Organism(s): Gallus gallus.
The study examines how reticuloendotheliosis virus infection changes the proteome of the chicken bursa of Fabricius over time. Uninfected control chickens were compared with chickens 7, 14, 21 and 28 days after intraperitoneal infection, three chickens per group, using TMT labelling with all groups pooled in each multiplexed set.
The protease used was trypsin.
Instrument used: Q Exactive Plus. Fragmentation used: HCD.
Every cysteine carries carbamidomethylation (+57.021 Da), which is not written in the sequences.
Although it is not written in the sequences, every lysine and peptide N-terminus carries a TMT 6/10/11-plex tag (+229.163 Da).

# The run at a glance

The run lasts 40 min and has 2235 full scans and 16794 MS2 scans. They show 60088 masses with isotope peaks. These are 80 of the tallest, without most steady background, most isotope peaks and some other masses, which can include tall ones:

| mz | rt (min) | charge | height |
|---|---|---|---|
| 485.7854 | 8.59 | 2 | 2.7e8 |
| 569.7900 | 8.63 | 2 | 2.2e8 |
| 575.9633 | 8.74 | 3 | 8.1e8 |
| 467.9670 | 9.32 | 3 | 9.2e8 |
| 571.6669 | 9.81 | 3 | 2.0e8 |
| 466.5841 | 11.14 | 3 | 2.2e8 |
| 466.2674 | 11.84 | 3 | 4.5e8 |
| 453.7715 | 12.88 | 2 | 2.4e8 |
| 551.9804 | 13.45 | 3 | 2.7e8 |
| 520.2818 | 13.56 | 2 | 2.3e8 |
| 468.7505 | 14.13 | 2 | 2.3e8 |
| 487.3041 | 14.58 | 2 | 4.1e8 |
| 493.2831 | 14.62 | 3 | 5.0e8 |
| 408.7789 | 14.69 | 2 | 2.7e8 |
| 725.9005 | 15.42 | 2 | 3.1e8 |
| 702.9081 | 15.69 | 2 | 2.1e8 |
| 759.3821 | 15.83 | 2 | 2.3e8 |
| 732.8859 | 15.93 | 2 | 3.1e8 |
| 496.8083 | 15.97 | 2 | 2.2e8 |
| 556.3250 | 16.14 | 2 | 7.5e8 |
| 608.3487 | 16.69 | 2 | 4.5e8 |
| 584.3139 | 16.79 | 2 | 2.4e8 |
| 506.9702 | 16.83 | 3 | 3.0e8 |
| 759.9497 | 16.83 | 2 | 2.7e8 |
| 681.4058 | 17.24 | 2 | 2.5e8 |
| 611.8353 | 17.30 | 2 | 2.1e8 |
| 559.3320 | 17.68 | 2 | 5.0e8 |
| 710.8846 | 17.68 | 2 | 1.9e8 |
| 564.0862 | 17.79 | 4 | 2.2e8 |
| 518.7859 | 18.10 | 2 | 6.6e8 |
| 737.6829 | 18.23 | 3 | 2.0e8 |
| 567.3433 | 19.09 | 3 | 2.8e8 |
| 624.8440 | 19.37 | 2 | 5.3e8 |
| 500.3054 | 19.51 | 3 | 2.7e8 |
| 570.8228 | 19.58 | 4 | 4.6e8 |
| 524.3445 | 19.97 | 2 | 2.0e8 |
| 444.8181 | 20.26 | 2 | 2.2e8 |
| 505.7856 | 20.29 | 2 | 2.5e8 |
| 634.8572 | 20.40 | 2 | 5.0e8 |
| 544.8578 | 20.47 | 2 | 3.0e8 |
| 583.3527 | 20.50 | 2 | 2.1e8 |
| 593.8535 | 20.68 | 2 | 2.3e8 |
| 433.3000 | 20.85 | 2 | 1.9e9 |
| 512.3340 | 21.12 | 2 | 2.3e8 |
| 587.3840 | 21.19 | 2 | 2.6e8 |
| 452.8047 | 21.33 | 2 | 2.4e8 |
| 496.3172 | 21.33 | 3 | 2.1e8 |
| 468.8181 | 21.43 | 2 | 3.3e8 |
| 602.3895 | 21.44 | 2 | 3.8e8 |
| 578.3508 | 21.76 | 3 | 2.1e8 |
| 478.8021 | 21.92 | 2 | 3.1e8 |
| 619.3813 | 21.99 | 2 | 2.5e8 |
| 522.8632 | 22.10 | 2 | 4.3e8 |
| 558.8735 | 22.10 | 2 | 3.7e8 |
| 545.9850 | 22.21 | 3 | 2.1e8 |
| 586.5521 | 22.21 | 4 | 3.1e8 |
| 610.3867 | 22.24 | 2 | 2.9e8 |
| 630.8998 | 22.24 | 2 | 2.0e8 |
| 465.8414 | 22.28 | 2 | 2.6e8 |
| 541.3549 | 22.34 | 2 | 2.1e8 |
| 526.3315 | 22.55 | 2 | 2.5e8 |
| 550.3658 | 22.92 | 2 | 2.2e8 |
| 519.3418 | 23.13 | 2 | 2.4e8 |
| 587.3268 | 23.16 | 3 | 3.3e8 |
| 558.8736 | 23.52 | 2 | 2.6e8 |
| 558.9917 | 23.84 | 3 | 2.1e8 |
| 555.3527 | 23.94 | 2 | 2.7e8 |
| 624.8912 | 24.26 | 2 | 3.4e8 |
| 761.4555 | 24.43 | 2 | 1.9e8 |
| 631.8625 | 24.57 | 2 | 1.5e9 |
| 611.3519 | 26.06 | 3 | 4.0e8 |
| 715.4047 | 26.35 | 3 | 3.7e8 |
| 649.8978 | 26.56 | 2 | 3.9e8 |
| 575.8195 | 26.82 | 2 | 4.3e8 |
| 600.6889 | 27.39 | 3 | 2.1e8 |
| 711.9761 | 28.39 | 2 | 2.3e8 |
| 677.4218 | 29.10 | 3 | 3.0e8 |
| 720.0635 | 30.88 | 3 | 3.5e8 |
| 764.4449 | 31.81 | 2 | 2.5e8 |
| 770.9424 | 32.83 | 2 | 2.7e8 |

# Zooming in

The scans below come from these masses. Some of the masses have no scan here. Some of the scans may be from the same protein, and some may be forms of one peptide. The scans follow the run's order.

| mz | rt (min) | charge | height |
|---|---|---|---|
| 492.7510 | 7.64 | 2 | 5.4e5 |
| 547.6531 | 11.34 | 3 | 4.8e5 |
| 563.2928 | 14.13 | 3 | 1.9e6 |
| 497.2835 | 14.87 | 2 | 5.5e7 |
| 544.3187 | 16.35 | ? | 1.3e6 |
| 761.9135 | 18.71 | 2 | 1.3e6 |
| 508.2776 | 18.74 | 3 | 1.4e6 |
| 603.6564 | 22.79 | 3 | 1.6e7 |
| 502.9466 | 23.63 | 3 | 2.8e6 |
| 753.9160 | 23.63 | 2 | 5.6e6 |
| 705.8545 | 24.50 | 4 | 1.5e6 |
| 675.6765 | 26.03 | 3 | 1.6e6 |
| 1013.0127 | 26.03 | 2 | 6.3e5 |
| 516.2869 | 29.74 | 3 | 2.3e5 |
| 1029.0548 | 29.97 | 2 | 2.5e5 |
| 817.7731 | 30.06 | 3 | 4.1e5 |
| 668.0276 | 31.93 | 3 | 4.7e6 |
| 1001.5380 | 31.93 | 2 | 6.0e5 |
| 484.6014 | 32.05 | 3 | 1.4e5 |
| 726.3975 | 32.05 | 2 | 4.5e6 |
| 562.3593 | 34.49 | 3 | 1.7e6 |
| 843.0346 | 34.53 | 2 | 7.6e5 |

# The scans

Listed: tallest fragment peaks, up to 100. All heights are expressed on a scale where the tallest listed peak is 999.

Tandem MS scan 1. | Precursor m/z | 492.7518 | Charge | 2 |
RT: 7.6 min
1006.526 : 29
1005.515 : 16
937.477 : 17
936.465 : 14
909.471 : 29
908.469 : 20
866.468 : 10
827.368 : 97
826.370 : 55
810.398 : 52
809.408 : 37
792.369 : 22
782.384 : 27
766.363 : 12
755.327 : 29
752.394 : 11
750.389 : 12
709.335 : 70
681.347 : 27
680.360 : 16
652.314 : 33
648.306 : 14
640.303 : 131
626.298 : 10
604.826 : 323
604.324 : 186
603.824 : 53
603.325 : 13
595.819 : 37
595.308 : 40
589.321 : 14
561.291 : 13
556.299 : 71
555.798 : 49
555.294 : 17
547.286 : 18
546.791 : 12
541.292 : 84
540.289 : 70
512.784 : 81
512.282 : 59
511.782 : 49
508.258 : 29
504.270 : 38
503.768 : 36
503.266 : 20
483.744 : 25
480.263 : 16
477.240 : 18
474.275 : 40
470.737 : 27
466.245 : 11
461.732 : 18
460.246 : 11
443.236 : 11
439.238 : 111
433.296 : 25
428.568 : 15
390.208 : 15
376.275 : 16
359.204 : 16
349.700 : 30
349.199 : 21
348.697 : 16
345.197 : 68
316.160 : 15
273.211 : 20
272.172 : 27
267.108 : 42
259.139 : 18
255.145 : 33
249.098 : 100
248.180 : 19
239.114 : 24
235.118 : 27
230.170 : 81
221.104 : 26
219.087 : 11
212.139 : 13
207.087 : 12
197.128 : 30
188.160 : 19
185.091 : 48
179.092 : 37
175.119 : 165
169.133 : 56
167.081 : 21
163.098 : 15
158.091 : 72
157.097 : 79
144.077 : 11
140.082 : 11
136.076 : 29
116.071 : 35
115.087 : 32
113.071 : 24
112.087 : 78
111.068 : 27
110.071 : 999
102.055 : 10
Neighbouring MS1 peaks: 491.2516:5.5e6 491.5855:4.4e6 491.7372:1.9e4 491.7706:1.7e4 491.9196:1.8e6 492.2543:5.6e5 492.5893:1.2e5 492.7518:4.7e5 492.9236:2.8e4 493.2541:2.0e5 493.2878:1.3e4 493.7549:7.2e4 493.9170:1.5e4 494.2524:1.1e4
Ions assigned: immonium R-NH3 at 112.087 | immonium Y at 136.076 | y(1)-NH3+ at 158.091 | y(1)+ at 175.119 | whole tag at 230.170 | y(2)-NH3+ at 259.139 | y(3)-NH3+ at 316.160 | b(1)+ at 345.197 | y(4)+ at 390.208 | y(5)+ at 477.240 | a(2)+ at 480.263 | precursor-H2O++ at 483.744 | b(2)+ at 508.258 | y(6)+ at 640.303 | b(4)+ at 652.314 | b(5)+ at 709.335 | b(6)-H2O+ at 792.369
Sequences that fit:
1. DYSGGTR	strong, 95%

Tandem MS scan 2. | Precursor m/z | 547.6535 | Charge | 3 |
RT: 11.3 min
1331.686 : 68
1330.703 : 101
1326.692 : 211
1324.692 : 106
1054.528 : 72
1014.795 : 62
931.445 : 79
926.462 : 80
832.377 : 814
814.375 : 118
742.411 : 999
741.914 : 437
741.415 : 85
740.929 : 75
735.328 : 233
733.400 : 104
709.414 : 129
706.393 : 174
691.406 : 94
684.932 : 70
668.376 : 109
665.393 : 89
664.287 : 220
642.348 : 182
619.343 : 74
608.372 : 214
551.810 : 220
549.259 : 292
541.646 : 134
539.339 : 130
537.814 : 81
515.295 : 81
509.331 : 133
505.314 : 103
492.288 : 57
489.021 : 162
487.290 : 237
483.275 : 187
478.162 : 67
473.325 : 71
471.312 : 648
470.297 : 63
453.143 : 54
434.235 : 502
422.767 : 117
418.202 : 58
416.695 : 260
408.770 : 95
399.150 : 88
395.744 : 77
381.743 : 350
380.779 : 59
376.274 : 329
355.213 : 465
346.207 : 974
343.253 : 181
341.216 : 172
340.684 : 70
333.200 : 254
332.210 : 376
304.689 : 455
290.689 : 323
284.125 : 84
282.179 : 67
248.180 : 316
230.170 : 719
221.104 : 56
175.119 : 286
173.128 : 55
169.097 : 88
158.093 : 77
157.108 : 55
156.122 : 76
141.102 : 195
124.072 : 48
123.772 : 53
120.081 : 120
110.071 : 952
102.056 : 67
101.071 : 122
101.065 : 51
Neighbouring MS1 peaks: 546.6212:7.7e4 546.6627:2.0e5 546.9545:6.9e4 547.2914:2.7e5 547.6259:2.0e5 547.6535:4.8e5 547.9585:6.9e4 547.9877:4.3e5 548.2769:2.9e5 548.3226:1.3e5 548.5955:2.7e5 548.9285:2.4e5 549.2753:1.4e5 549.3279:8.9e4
Ions assigned: immonium Q at 101.071 | immonium E at 102.056 | whole tag at 230.170 | y(1)+ at 376.274 | b(3)++ at 422.767 | b(4)++ at 487.290 | y(2)+ at 539.339 | precursor-H2O+++ at 541.646 | b(5)++ at 551.810 | y(3)+ at 668.376 | y(5)+ at 926.462 | y(6)+ at 1054.528
Sequences that fit:
1. KQEEEYK	strong, 85%

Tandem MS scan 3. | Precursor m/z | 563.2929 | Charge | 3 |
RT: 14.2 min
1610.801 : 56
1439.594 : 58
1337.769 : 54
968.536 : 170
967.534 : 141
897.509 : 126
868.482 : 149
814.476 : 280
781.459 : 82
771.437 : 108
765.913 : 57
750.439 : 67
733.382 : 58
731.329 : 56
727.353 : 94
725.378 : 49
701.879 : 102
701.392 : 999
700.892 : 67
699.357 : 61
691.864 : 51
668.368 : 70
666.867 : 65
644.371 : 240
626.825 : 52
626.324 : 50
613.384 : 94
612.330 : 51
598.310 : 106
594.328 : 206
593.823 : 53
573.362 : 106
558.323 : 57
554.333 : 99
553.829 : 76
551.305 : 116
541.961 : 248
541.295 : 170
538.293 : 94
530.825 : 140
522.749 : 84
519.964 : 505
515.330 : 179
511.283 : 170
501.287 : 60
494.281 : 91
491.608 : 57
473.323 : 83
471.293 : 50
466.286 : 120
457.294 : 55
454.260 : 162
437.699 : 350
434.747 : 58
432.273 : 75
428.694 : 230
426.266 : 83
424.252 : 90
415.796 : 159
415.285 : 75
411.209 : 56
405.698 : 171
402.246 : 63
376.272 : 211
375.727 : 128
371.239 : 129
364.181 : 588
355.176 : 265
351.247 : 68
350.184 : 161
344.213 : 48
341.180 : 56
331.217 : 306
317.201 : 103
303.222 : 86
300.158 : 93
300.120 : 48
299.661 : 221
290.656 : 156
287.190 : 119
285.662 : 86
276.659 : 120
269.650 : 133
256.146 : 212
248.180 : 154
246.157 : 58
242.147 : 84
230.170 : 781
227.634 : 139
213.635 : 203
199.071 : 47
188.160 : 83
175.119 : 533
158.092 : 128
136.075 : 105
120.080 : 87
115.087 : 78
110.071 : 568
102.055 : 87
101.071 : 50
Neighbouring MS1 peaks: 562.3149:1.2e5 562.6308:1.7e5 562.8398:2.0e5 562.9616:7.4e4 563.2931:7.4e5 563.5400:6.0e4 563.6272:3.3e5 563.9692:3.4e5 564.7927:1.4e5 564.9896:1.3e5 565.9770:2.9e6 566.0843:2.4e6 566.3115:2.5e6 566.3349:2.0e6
Ions assigned: immonium Q at 101.071 | immonium E at 102.055 | immonium H at 110.071 | y(1)-NH3+ at 158.092 | y(1)+ at 175.119 | b(2)++ at 227.634 | whole tag at 230.170 | int LQ at 242.147 | b(3)++ at 256.146 | b(4)-H2O++ at 290.656 | b(4)++ at 299.661 | b(1)+ at 317.201 | b(5)-H2O++ at 355.176 | b(5)++ at 364.181 | y(3)+ at 402.246 | a(2)+ at 426.266 | b(6)-H2O++ at 428.694 | b(6)++ at 437.699 | b(2)+ at 454.260 | b(3)+ at 511.283 | y(4)+ at 515.330 | b(8)++ at 522.749 | precursor-CH4SO+++ at 541.961 | b(4)+ at 598.310 | y(5)+ at 644.371 | a(5)+ at 699.357 | y(6)+ at 701.392 | b(5)+ at 727.353 | y(7)+ at 814.476 | y(8)-CH4SO+ at 897.509
Sequences that fit:
1. SHGSEM(ox)IGELQVR	very strong, 99%

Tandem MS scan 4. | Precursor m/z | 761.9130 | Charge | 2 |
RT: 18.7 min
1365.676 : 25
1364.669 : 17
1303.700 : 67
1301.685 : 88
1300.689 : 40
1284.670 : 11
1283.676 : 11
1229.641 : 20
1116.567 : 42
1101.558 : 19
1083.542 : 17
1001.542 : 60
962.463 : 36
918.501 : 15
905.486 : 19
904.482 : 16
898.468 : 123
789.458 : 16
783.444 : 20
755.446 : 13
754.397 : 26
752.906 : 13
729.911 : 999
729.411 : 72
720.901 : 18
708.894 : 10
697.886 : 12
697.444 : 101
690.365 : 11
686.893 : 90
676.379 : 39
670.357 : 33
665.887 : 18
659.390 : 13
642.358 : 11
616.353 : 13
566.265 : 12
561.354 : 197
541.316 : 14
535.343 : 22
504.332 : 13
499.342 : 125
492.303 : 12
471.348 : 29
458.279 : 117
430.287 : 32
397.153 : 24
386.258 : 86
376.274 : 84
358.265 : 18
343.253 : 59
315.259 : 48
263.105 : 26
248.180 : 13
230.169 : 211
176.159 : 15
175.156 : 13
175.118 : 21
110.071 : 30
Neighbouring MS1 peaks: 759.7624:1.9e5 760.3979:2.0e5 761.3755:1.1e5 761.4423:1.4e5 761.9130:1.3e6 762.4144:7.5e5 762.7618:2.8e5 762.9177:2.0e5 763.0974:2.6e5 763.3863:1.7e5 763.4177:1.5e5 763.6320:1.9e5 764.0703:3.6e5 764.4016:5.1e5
Ions assigned: whole tag at 230.169 | a(1)+ at 315.259 | b(1)+ at 343.253 | y(1)-H2O+ at 358.265 | y(1)+ at 376.274 | a(2)+ at 430.287 | b(2)+ at 458.279 | y(2)+ at 504.332 | b(3)-CH4SO+ at 541.316 | y(3)+ at 561.354 | b(4)-CH4SO+ at 670.357 | y(4)+ at 676.379 | precursor-CH4SO++ at 729.911 | precursor-H2O++ at 752.906 | b(5)-CH4SO+ at 783.444 | y(5)+ at 789.458 | b(6)-CH4SO+ at 898.468 | y(6)+ at 918.501 | b(6)+ at 962.463 | y(7)-CH4SO+ at 1001.542 | b(8)-CH4SO+ at 1083.542 | y(8)-CH4SO+ at 1116.567
Sequences that fit:
1. LDM(ox)EIDGQK	very strong, 99%

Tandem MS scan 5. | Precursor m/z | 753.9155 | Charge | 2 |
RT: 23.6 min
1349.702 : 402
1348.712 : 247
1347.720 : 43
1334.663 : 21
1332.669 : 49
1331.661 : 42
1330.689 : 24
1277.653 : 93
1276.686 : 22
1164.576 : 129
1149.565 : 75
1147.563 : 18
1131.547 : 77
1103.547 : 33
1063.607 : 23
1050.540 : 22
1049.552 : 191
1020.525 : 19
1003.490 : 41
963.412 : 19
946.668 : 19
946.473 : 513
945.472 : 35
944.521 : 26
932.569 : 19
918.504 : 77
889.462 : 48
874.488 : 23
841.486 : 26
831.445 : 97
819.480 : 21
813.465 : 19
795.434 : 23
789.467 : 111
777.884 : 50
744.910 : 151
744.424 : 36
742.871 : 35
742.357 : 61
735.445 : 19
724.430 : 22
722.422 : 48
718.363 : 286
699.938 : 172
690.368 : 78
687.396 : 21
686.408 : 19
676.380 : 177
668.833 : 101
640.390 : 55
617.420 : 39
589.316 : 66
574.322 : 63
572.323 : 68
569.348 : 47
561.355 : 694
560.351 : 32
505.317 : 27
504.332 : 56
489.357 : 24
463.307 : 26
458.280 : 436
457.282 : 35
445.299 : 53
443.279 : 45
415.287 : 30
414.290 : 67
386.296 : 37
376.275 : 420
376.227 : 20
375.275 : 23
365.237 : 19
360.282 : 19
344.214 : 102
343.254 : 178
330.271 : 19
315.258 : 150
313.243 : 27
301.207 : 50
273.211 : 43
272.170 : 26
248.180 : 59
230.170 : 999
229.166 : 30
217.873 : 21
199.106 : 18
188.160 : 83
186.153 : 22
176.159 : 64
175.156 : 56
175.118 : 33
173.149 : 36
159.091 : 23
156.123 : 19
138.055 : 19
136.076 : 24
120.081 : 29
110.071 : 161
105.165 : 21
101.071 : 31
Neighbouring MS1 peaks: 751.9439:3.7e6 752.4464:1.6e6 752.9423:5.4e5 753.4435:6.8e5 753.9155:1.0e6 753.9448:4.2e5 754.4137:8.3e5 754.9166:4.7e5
Compared with scan 4, the neutral mass is about 16.00 Da lighter. Recurring here: scan 4's b(1)+, b(2)+, y(1)+, y(2)+, y(3)+, y(4)+, y(5)+ and y(6)+. Moved by the same mass: that scan's b(6)+ to 946.473.
Ions assigned: immonium Q at 101.071 | whole tag at 230.170 | a(1)+ at 315.258 | b(1)+ at 343.254 | y(1)+ at 376.275 | b(2)+ at 458.280 | y(2)+ at 504.332 | y(3)+ at 561.355 | b(3)+ at 589.316 | y(4)+ at 676.380 | a(4)+ at 690.368 | b(4)+ at 718.363 | precursor-H2O++ at 744.910 | y(5)+ at 789.467 | b(5)+ at 831.445 | y(6)+ at 918.504 | b(6)+ at 946.473 | b(7)+ at 1003.490 | y(7)+ at 1049.552 | b(8)+ at 1131.547 | y(8)+ at 1164.576
Sequences that fit:
1. LDMEIDGQK	very strong, 99%

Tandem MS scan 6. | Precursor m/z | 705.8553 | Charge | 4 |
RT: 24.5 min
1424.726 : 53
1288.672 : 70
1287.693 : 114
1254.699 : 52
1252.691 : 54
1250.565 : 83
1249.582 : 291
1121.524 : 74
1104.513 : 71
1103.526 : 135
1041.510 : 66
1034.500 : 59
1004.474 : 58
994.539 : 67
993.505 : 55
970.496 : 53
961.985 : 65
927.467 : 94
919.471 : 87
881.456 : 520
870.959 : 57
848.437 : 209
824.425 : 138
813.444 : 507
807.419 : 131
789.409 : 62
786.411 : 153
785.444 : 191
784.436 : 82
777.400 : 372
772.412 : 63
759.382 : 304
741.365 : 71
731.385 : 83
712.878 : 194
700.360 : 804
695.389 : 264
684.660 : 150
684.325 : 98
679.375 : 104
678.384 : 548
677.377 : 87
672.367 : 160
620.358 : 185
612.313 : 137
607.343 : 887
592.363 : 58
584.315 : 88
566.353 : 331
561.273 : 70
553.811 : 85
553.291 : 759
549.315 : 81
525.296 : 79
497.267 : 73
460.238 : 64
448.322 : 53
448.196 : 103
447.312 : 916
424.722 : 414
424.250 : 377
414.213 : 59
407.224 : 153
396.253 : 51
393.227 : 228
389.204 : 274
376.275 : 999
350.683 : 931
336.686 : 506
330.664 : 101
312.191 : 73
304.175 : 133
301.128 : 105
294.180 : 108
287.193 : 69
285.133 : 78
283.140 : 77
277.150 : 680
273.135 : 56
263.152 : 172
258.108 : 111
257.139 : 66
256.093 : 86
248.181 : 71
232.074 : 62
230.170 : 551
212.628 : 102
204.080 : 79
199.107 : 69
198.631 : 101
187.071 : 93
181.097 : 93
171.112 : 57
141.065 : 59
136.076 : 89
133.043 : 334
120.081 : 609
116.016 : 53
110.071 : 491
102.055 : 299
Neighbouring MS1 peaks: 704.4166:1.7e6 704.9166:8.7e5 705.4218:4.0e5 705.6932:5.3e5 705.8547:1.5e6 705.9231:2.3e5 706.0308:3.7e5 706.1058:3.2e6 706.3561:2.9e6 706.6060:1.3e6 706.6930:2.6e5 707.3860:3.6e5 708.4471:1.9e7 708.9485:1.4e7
Ions assigned: immonium E at 102.055 | immonium H at 110.071 | immonium F at 120.081 | immonium C(cam) at 133.043 | immonium Y at 136.076 | int PT-CO at 171.112 | int PT-H2O at 181.097 | int PT at 199.107 | int AC-CO at 204.080 | b(2)++ at 212.628 | whole tag at 230.170 | int AC at 232.074 | int HF-CO at 257.139 | int YH-CO at 273.135 | b(3)++ at 277.150 | int PAN at 283.140 | int HF at 285.133 | b(1)+ at 287.193 | int IPT-H2O at 294.180 | int YH at 301.128 | y(3)++ at 304.175 | int IPT at 312.191 | b(4)++ at 350.683 | y(1)+ at 376.275 | a(2)+ at 396.253 | b(5)++ at 407.224 | int IYH at 414.213 | b(2)+ at 424.250 | y(2)+ at 447.312 | int YHF at 448.196 | b(7)-H2O++ at 497.267 | a(3)+ at 525.296 | b(3)+ at 553.291 | b(8)-H2O++ at 553.811 | y(3)+ at 607.343 | int PTIYH at 612.313 | a(4)+ at 672.367 | y(4)+ at 678.384 | b(4)+ at 700.360 | b(10)++ at 712.878 | int PTIYHF at 759.382 | b(11)-H2O++ at 777.400 | a(5)+ at 785.444 | b(11)++ at 786.411 | y(5)-H2O+ at 789.409 | y(5)+ at 807.419 | b(5)+ at 813.444 | y(15)++ at 1004.474 | y(9)+ at 1249.582 | b(9)+ at 1287.693
Sequences that fit:
1. GHEFIPTIYHFPANCEACAK	very strong, 99%

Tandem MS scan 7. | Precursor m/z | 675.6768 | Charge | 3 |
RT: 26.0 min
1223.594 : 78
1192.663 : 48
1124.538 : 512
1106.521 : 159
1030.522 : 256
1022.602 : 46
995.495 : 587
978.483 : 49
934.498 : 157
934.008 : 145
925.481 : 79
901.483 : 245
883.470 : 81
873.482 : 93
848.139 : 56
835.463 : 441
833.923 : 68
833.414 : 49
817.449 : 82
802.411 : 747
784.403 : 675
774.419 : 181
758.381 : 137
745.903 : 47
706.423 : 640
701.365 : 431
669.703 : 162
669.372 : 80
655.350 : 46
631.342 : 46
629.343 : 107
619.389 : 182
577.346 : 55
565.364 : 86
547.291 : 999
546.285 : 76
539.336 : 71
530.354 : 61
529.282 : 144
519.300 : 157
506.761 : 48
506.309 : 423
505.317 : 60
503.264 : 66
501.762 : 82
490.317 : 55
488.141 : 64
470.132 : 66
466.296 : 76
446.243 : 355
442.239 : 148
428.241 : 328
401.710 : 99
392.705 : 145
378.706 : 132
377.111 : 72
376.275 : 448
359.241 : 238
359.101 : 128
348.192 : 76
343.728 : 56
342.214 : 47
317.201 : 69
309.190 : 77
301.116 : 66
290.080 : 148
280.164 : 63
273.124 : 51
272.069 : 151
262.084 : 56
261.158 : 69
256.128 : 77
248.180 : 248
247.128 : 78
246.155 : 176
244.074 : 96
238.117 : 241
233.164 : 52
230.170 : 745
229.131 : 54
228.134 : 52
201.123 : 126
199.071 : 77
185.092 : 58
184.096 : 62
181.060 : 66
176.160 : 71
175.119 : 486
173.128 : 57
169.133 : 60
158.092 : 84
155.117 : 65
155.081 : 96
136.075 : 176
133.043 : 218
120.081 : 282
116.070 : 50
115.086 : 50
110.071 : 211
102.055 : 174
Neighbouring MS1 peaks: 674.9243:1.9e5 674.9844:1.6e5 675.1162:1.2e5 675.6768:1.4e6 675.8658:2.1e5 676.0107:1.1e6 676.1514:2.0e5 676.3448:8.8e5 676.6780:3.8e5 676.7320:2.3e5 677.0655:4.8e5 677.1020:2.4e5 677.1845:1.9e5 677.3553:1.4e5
Ions assigned: immonium E at 102.055 | immonium F at 120.081 | immonium C(cam) at 133.043 | int PG at 155.081 | y(1)-NH3+ at 158.092 | int TV-CO at 173.128 | y(1)+ at 175.119 | int TV at 201.123 | y(2)-NH3+ at 229.131 | whole tag at 230.170 | int LF-CO at 233.164 | int TPG-H2O at 238.117 | y(2)+ at 246.155 | int TPG at 256.128 | int LF at 261.158 | int EC-CO at 262.084 | int EC-H2O at 272.069 | int EC at 290.080 | b(1)+ at 317.201 | y(3)-NH3+ at 342.214 | int SLF at 348.192 | int CES-H2O at 359.101 | y(3)+ at 359.241 | int CES at 377.111 | b(2)+ at 446.243 | y(4)+ at 506.309 | a(3)+ at 519.300 | b(3)-H2O+ at 529.282 | b(3)+ at 547.291 | y(5)+ at 619.389 | b(5)+ at 701.365 | y(6)+ at 706.423 | a(6)+ at 774.419 | b(6)-H2O+ at 784.403 | b(6)+ at 802.411 | y(7)-H2O+ at 817.449 | y(7)+ at 835.463 | a(7)+ at 873.482 | b(7)-H2O+ at 883.470 | b(7)+ at 901.483 | y(8)+ at 995.495 | b(8)+ at 1030.522 | y(9)-H2O+ at 1106.521 | y(9)+ at 1124.538 | y(10)+ at 1223.594
Sequences that fit:
1. SETPGTVECESLFLAR	very strong, 99%

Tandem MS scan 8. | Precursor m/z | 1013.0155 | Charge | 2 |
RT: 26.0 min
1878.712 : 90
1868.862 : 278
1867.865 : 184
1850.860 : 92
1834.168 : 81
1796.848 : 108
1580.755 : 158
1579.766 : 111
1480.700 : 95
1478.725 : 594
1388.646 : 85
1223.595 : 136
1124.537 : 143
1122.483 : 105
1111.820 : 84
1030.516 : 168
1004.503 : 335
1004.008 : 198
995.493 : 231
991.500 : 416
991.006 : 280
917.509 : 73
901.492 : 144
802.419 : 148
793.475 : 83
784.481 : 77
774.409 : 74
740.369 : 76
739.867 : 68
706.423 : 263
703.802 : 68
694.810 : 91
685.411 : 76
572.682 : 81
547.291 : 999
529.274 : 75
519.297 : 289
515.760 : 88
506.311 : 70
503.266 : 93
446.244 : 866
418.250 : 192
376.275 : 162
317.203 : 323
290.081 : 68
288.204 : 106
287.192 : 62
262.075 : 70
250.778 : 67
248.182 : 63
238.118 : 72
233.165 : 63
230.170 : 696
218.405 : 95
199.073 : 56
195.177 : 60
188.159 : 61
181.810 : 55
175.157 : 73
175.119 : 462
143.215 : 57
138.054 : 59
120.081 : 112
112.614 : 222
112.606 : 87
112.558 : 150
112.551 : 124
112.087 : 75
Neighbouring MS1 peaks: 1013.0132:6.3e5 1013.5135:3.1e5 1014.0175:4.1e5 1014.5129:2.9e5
Same neutral mass as scan 7, in a different charge state and at about the same time. Recurring here: that scan's b(7)+, b(8)+, y(1)+, y(4)+, y(6)+, y(8)+, y(9)+ and y(10)+.
Ions assigned: immonium R-NH3 at 112.087 | immonium F at 120.081 | y(1)+ at 175.119 | whole tag at 230.170 | int EC at 290.081 | b(1)+ at 317.203 | a(2)+ at 418.250 | b(2)+ at 446.244 | y(4)+ at 506.311 | a(3)+ at 519.297 | b(3)-H2O+ at 529.274 | b(3)+ at 547.291 | y(6)+ at 706.423 | y(13)++ at 739.867 | y(13)++ 13C at 740.369 | b(6)+ at 802.419 | b(7)+ at 901.492 | y(8)+ at 995.493 | precursor-H2O++ at 1004.008 | precursor-NH3++ at 1004.503 | b(8)+ at 1030.516 | y(9)+ at 1124.537 | y(10)+ at 1223.595 | y(13)+ at 1478.725 | y(14)+ at 1579.766
Sequences that fit:
1. SETPGTVECESLFLAR	very strong, 99%

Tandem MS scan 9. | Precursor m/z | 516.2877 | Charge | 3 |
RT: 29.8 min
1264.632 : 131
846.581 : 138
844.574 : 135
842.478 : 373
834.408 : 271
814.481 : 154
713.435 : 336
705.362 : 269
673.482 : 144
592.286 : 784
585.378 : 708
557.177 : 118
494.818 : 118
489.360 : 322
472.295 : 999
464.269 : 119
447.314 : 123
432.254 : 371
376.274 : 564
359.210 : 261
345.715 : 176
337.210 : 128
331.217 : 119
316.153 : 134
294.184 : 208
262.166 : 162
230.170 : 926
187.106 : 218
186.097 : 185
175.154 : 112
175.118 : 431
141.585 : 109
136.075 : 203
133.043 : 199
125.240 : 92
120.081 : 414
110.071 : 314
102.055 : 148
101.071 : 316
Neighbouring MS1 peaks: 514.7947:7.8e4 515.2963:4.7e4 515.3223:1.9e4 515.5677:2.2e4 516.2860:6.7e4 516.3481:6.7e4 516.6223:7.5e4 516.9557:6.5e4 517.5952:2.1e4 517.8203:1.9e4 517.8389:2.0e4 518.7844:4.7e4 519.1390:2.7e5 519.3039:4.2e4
Ions assigned: immonium Q at 101.071 | immonium E at 102.055 | immonium C(cam) at 133.043 | y(1)+ at 175.118 | whole tag at 230.170 | a(1)+ at 331.217 | b(1)+ at 359.210 | y(4)+ at 432.254 | b(2)+ at 472.295 | b(3)+ at 585.378 | y(5)+ at 592.286 | y(6)+ at 705.362 | b(4)+ at 713.435 | a(5)+ at 814.481 | y(7)+ at 834.408 | b(5)+ at 842.478
Sequences that fit:
1. ELLQELCGSLR	very strong, 99%

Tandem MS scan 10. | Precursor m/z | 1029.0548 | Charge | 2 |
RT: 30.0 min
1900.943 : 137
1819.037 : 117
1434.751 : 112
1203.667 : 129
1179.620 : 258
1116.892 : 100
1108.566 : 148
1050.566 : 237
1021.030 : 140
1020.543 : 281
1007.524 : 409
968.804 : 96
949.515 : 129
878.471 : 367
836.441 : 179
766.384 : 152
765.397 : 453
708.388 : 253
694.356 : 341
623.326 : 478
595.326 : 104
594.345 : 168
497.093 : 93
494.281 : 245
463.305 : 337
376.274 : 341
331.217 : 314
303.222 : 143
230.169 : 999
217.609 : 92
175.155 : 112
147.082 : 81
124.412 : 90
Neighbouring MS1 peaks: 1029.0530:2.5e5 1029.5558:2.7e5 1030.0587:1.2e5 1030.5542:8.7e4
Ions assigned: whole tag at 230.169 | a(1)+ at 303.222 | b(1)+ at 331.217 | y(1)+ at 376.274 | y(2)+ at 463.305 | b(2)+ at 494.281 | y(3)+ at 594.345 | a(3)+ at 595.326 | b(3)+ at 623.326 | b(4)+ at 694.356 | y(4)+ at 708.388 | b(5)+ at 765.397 | y(5)+ at 836.441 | b(6)+ at 878.471 | b(7)+ at 1007.524 | precursor-NH3++ at 1020.543 | y(7)+ at 1050.566 | b(8)+ at 1108.566 | y(8)+ at 1179.620
Sequences that fit:
1. TYEAALETIQNMSK	very strong, 99%

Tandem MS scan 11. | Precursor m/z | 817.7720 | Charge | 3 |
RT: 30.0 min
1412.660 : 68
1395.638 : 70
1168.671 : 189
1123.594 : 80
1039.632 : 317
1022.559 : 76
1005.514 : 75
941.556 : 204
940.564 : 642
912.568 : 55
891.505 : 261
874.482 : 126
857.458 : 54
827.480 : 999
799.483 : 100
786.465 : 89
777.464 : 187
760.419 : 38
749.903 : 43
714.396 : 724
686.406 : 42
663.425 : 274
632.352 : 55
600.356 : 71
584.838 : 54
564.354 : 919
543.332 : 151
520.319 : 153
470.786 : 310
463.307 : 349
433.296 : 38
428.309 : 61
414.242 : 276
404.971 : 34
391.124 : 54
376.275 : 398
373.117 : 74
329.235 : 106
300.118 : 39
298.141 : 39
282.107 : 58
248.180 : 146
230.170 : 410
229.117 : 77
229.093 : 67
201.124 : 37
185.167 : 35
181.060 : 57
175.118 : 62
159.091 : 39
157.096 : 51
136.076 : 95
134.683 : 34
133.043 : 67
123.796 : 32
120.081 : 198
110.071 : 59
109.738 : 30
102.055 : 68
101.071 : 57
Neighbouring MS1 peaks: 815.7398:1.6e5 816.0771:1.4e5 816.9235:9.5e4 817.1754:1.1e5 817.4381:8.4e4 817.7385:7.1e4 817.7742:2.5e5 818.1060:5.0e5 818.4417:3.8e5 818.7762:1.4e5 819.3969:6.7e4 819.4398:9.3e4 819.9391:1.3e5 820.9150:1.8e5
Ions assigned: immonium E at 102.055 | immonium C(cam) at 133.043 | int VT at 201.124 | int NN at 229.093 | int VE at 229.117 | whole tag at 230.170 | b(1)+ at 329.235 | y(1)+ at 376.275 | b(2)+ at 428.309 | y(2)+ at 463.307 | b(3)+ at 543.332 | y(3)+ at 564.354 | b(4)+ at 600.356 | y(4)+ at 663.425 | a(5)+ at 686.406 | b(5)+ at 714.396 | y(5)+ at 777.464 | a(6)+ at 799.483 | b(6)+ at 827.480 | y(6)-NH3+ at 874.482 | y(6)+ at 891.505 | a(7)+ at 912.568 | b(7)+ at 940.564 | y(7)-NH3+ at 1005.514 | b(8)+ at 1039.632 | y(8)+ at 1123.594 | b(9)+ at 1168.671 | y(10)-NH3+ at 1395.638 | y(10)+ at 1412.660
Sequences that fit:
1. VVDGNLLVECTMNNVTSK	very strong, 99%

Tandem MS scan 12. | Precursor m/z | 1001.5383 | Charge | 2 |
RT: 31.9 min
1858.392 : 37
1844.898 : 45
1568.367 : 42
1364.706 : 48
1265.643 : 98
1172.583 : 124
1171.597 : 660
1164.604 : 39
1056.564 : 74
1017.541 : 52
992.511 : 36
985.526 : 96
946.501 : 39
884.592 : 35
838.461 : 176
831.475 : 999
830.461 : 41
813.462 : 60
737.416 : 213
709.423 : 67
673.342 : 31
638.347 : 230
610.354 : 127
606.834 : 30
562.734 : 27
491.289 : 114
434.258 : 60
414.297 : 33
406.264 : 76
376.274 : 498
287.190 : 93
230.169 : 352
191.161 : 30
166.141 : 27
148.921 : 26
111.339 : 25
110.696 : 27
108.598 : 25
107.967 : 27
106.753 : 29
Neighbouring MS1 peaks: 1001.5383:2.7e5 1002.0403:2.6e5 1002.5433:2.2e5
Ions assigned: whole tag at 230.169 | b(1)+ at 287.190 | y(1)+ at 376.274 | a(2)+ at 406.264 | b(2)+ at 434.258 | a(4)+ at 610.354 | b(4)+ at 638.347 | a(5)+ at 709.423 | b(5)+ at 737.416 | y(6)-H2O+ at 813.462 | y(6)+ at 831.475 | b(6)+ at 838.461 | y(7)+ at 946.501 | b(7)+ at 985.526 | y(8)+ at 1017.541 | b(8)+ at 1056.564 | y(9)+ at 1164.604 | b(9)+ at 1171.597 | y(10)+ at 1265.643 | y(11)+ at 1364.706
Sequences that fit:
1. GFGFVTFADPGSVDK	very strong, 99%

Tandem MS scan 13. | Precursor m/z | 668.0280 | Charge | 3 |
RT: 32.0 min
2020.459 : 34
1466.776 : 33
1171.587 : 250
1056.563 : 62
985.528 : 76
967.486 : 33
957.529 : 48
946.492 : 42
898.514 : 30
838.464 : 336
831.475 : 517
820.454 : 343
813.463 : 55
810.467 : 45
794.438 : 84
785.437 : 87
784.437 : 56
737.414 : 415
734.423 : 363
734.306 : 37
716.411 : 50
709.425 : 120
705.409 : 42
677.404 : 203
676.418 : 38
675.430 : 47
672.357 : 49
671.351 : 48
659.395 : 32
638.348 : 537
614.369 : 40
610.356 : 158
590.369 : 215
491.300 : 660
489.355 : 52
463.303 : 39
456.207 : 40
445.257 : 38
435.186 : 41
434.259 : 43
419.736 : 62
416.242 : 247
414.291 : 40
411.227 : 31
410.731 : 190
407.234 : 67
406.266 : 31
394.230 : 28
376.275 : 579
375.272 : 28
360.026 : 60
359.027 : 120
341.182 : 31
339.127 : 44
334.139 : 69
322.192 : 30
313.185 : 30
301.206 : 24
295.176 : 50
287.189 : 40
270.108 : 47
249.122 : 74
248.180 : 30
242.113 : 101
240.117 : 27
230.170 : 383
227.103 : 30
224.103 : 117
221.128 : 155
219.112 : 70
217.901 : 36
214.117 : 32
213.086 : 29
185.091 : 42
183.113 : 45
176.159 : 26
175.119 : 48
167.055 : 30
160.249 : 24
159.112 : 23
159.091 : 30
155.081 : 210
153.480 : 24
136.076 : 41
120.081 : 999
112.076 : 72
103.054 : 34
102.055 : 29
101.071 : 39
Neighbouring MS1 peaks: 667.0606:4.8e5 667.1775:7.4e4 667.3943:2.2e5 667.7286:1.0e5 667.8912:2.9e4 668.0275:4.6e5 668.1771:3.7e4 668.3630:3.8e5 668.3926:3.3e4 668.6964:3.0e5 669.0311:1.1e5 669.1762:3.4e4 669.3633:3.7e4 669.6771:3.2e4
The same neutral mass as scan 12, at another charge and at about the same time. The peaks in common include that scan's b(5)+, b(6)+, b(7)+, b(8)+, b(9)+, y(1)+, y(6)+ and y(7)+.
Ions assigned: immonium F at 120.081 | int PG at 155.081 | int DP-CO at 185.091 | int DP at 213.086 | int FA at 219.112 | int TF-CO at 221.128 | int PGS-H2O at 224.103 | whole tag at 230.170 | int PGS at 242.113 | int TF at 249.122 | int DPG at 270.108 | b(1)+ at 287.189 | int FAD at 334.139 | int PGSV at 341.182 | y(1)+ at 376.275 | a(2)+ at 406.266 | y(6)-H2O++ at 407.234 | y(6)++ at 416.242 | b(2)+ at 434.259 | int TFAD at 435.186 | int PGSVD at 456.207 | y(2)+ at 491.300 | y(3)+ at 590.369 | a(4)+ at 610.356 | b(4)+ at 638.348 | y(4)-H2O+ at 659.395 | y(4)+ at 677.404 | a(5)+ at 709.425 | y(5)-H2O+ at 716.411 | y(5)+ at 734.423 | b(5)+ at 737.414 | a(6)+ at 810.467 | y(6)-H2O+ at 813.463 | b(6)-H2O+ at 820.454 | y(6)+ at 831.475 | b(6)+ at 838.464 | y(7)+ at 946.492 | b(7)+ at 985.528 | b(8)+ at 1056.563 | b(9)+ at 1171.587
Sequences that fit:
1. GFGFVTFADPGSVDK	very strong, 99%

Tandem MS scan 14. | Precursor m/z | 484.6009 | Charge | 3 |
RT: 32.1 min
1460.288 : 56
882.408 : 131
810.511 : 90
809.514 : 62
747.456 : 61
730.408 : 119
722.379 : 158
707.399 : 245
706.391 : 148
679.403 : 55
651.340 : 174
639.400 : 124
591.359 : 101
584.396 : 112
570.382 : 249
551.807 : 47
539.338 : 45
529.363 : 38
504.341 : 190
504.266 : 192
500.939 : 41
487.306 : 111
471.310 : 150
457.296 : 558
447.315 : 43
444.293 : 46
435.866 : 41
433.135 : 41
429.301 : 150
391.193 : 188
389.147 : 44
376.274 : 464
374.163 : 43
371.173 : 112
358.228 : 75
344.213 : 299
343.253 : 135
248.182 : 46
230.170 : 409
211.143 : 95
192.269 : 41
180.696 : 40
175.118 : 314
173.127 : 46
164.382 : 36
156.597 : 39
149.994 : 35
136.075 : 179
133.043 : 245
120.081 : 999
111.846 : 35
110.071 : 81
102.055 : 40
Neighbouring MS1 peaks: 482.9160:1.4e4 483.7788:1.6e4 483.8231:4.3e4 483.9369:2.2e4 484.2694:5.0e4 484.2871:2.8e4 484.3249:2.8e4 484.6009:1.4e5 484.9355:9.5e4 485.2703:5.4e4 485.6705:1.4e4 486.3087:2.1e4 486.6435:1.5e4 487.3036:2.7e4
Ions assigned: immonium F at 120.081 | immonium C(cam) at 133.043 | y(1)+ at 175.118 | whole tag at 230.170 | b(1)+ at 344.213 | y(3)-NH3+ at 374.163 | y(3)+ at 391.193 | a(2)+ at 429.301 | b(2)+ at 457.296 | b(3)+ at 570.382 | y(5)+ at 651.340 | y(6)+ at 722.379 | b(4)+ at 730.408 | y(7)+ at 882.408
Sequences that fit:
1. NLICAFLTDR	very strong, 99%

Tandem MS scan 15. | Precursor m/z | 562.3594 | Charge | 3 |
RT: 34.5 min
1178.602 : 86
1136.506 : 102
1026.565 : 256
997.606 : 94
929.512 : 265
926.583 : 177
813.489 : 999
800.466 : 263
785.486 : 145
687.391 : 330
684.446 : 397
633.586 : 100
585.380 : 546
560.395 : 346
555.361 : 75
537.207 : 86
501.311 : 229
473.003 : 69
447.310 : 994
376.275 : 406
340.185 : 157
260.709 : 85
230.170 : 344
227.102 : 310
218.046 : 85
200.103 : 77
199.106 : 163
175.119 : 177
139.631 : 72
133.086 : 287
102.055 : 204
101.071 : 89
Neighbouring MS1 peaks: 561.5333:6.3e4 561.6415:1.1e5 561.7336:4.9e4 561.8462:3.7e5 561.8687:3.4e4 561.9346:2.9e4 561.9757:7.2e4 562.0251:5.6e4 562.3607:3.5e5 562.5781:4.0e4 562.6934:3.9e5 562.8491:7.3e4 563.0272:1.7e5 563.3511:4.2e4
Ions assigned: immonium Q at 101.071 | immonium E at 102.055 | int AQ at 200.103 | whole tag at 230.170 | y(1)+ at 376.275 | y(2)+ at 447.310 | y(7)++ at 501.311 | y(3)+ at 560.395 | b(3)+ at 585.380 | b(4)+ at 684.446 | b(5)+ at 813.489 | b(7)+ at 997.606
Sequences that fit:
1. LLEVELAQLAK	very strong, 99%

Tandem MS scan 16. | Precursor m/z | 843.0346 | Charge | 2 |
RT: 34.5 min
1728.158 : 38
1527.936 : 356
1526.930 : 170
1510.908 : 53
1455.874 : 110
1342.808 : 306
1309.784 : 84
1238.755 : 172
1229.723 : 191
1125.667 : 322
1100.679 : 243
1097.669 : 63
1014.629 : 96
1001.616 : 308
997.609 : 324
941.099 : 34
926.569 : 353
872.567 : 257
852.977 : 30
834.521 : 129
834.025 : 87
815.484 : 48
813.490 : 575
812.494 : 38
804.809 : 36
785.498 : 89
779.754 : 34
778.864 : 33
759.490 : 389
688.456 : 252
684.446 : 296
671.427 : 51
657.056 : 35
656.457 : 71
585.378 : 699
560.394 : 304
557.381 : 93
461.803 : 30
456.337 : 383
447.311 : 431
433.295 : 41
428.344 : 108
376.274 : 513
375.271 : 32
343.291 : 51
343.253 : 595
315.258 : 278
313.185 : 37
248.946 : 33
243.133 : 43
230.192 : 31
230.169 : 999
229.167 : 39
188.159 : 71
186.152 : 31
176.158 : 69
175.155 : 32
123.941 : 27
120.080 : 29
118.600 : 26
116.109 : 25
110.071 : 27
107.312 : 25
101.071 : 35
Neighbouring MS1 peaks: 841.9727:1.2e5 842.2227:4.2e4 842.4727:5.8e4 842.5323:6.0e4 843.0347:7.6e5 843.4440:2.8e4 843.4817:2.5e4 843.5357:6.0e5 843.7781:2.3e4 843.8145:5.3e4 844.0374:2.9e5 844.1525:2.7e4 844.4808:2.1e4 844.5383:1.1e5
Same neutral mass as scan 15, in a different charge state and at about the same time. The peaks in common include scan 15's b(3)+, b(4)+, b(5)+, b(7)+, y(1)+, y(2)+ and y(3)+.
Ions assigned: immonium Q at 101.071 | whole tag at 230.169 | int LE at 243.133 | int LAQ at 313.185 | a(1)+ at 315.258 | b(1)+ at 343.253 | y(1)+ at 376.274 | a(2)+ at 428.344 | y(2)+ at 447.311 | b(2)+ at 456.337 | a(3)+ at 557.381 | y(3)+ at 560.394 | b(3)+ at 585.378 | y(4)-NH3+ at 671.427 | b(4)+ at 684.446 | y(4)+ at 688.456 | y(5)+ at 759.490 | a(5)+ at 785.498 | b(5)+ at 813.490 | precursor-H2O++ at 834.025 | precursor-NH3++ at 834.521 | y(6)+ at 872.567 | b(6)+ at 926.569 | b(7)+ at 997.609 | y(7)+ at 1001.616 | a(8)+ at 1097.669 | y(8)+ at 1100.679 | b(8)+ at 1125.667 | y(9)+ at 1229.723 | b(9)+ at 1238.755 | b(10)+ at 1309.784 | y(10)+ at 1342.808
Sequences that fit:
1. LLEVELAQLAK	very strong, 99%

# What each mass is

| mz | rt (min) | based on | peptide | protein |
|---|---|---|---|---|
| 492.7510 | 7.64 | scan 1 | DYSGGTR | GOLGA7 |
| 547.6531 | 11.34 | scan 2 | KQEEEYK | ROCK1 |
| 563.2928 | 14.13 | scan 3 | SHGSEM(ox)IGELQVR | ROCK1 |
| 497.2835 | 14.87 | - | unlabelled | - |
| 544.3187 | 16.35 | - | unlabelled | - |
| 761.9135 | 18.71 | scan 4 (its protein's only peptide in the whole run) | LDM(ox)EIDGQK | SMARCB1 (rests on one peptide) |
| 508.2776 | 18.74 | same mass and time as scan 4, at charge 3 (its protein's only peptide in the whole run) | LDM(ox)EIDGQK | SMARCB1 (rests on one peptide) |
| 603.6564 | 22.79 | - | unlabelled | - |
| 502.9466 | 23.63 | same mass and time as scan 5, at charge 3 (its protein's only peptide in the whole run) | LDMEIDGQK | SMARCB1 (rests on one peptide) |
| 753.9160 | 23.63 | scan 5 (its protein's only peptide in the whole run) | LDMEIDGQK | SMARCB1 (rests on one peptide) |
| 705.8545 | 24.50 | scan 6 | GHEFIPTIYHFPANCEACAK | ROCK1 |
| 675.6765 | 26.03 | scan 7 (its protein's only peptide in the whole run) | SETPGTVECESLFLAR | PHF3 (rests on one peptide) |
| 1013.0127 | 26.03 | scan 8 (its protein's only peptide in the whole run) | SETPGTVECESLFLAR | PHF3 (rests on one peptide) |
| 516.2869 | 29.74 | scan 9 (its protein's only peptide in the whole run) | ELLQELCGSLR | CCNDBP1 (rests on one peptide) |
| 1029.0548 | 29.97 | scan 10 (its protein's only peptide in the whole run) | TYEAALETIQNMSK | PSMD11 (rests on one peptide) |
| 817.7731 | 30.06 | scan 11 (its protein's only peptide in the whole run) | VVDGNLLVECTMNNVTSK | FABP4 (rests on one peptide) |
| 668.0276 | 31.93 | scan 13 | GFGFVTFADPGSVDK | MSI2 |
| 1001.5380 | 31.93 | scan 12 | GFGFVTFADPGSVDK | MSI2 |
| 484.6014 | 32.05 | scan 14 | NLICAFLTDR | ROCK1 |
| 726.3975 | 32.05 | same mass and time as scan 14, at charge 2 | NLICAFLTDR | ROCK1 |
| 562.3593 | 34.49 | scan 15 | LLEVELAQLAK | ROCK1 |
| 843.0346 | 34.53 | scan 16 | LLEVELAQLAK | ROCK1 |

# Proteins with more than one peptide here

- Scans 2, 3, 6, 14, 15 and 16: 5 peptides of Rho-associated protein kinase (ROCK1, A0A8V0XRE1). These scans cover residues 311-320, 620-632, 822-832, 970-976 and 1232-1251 of its 1395 residues.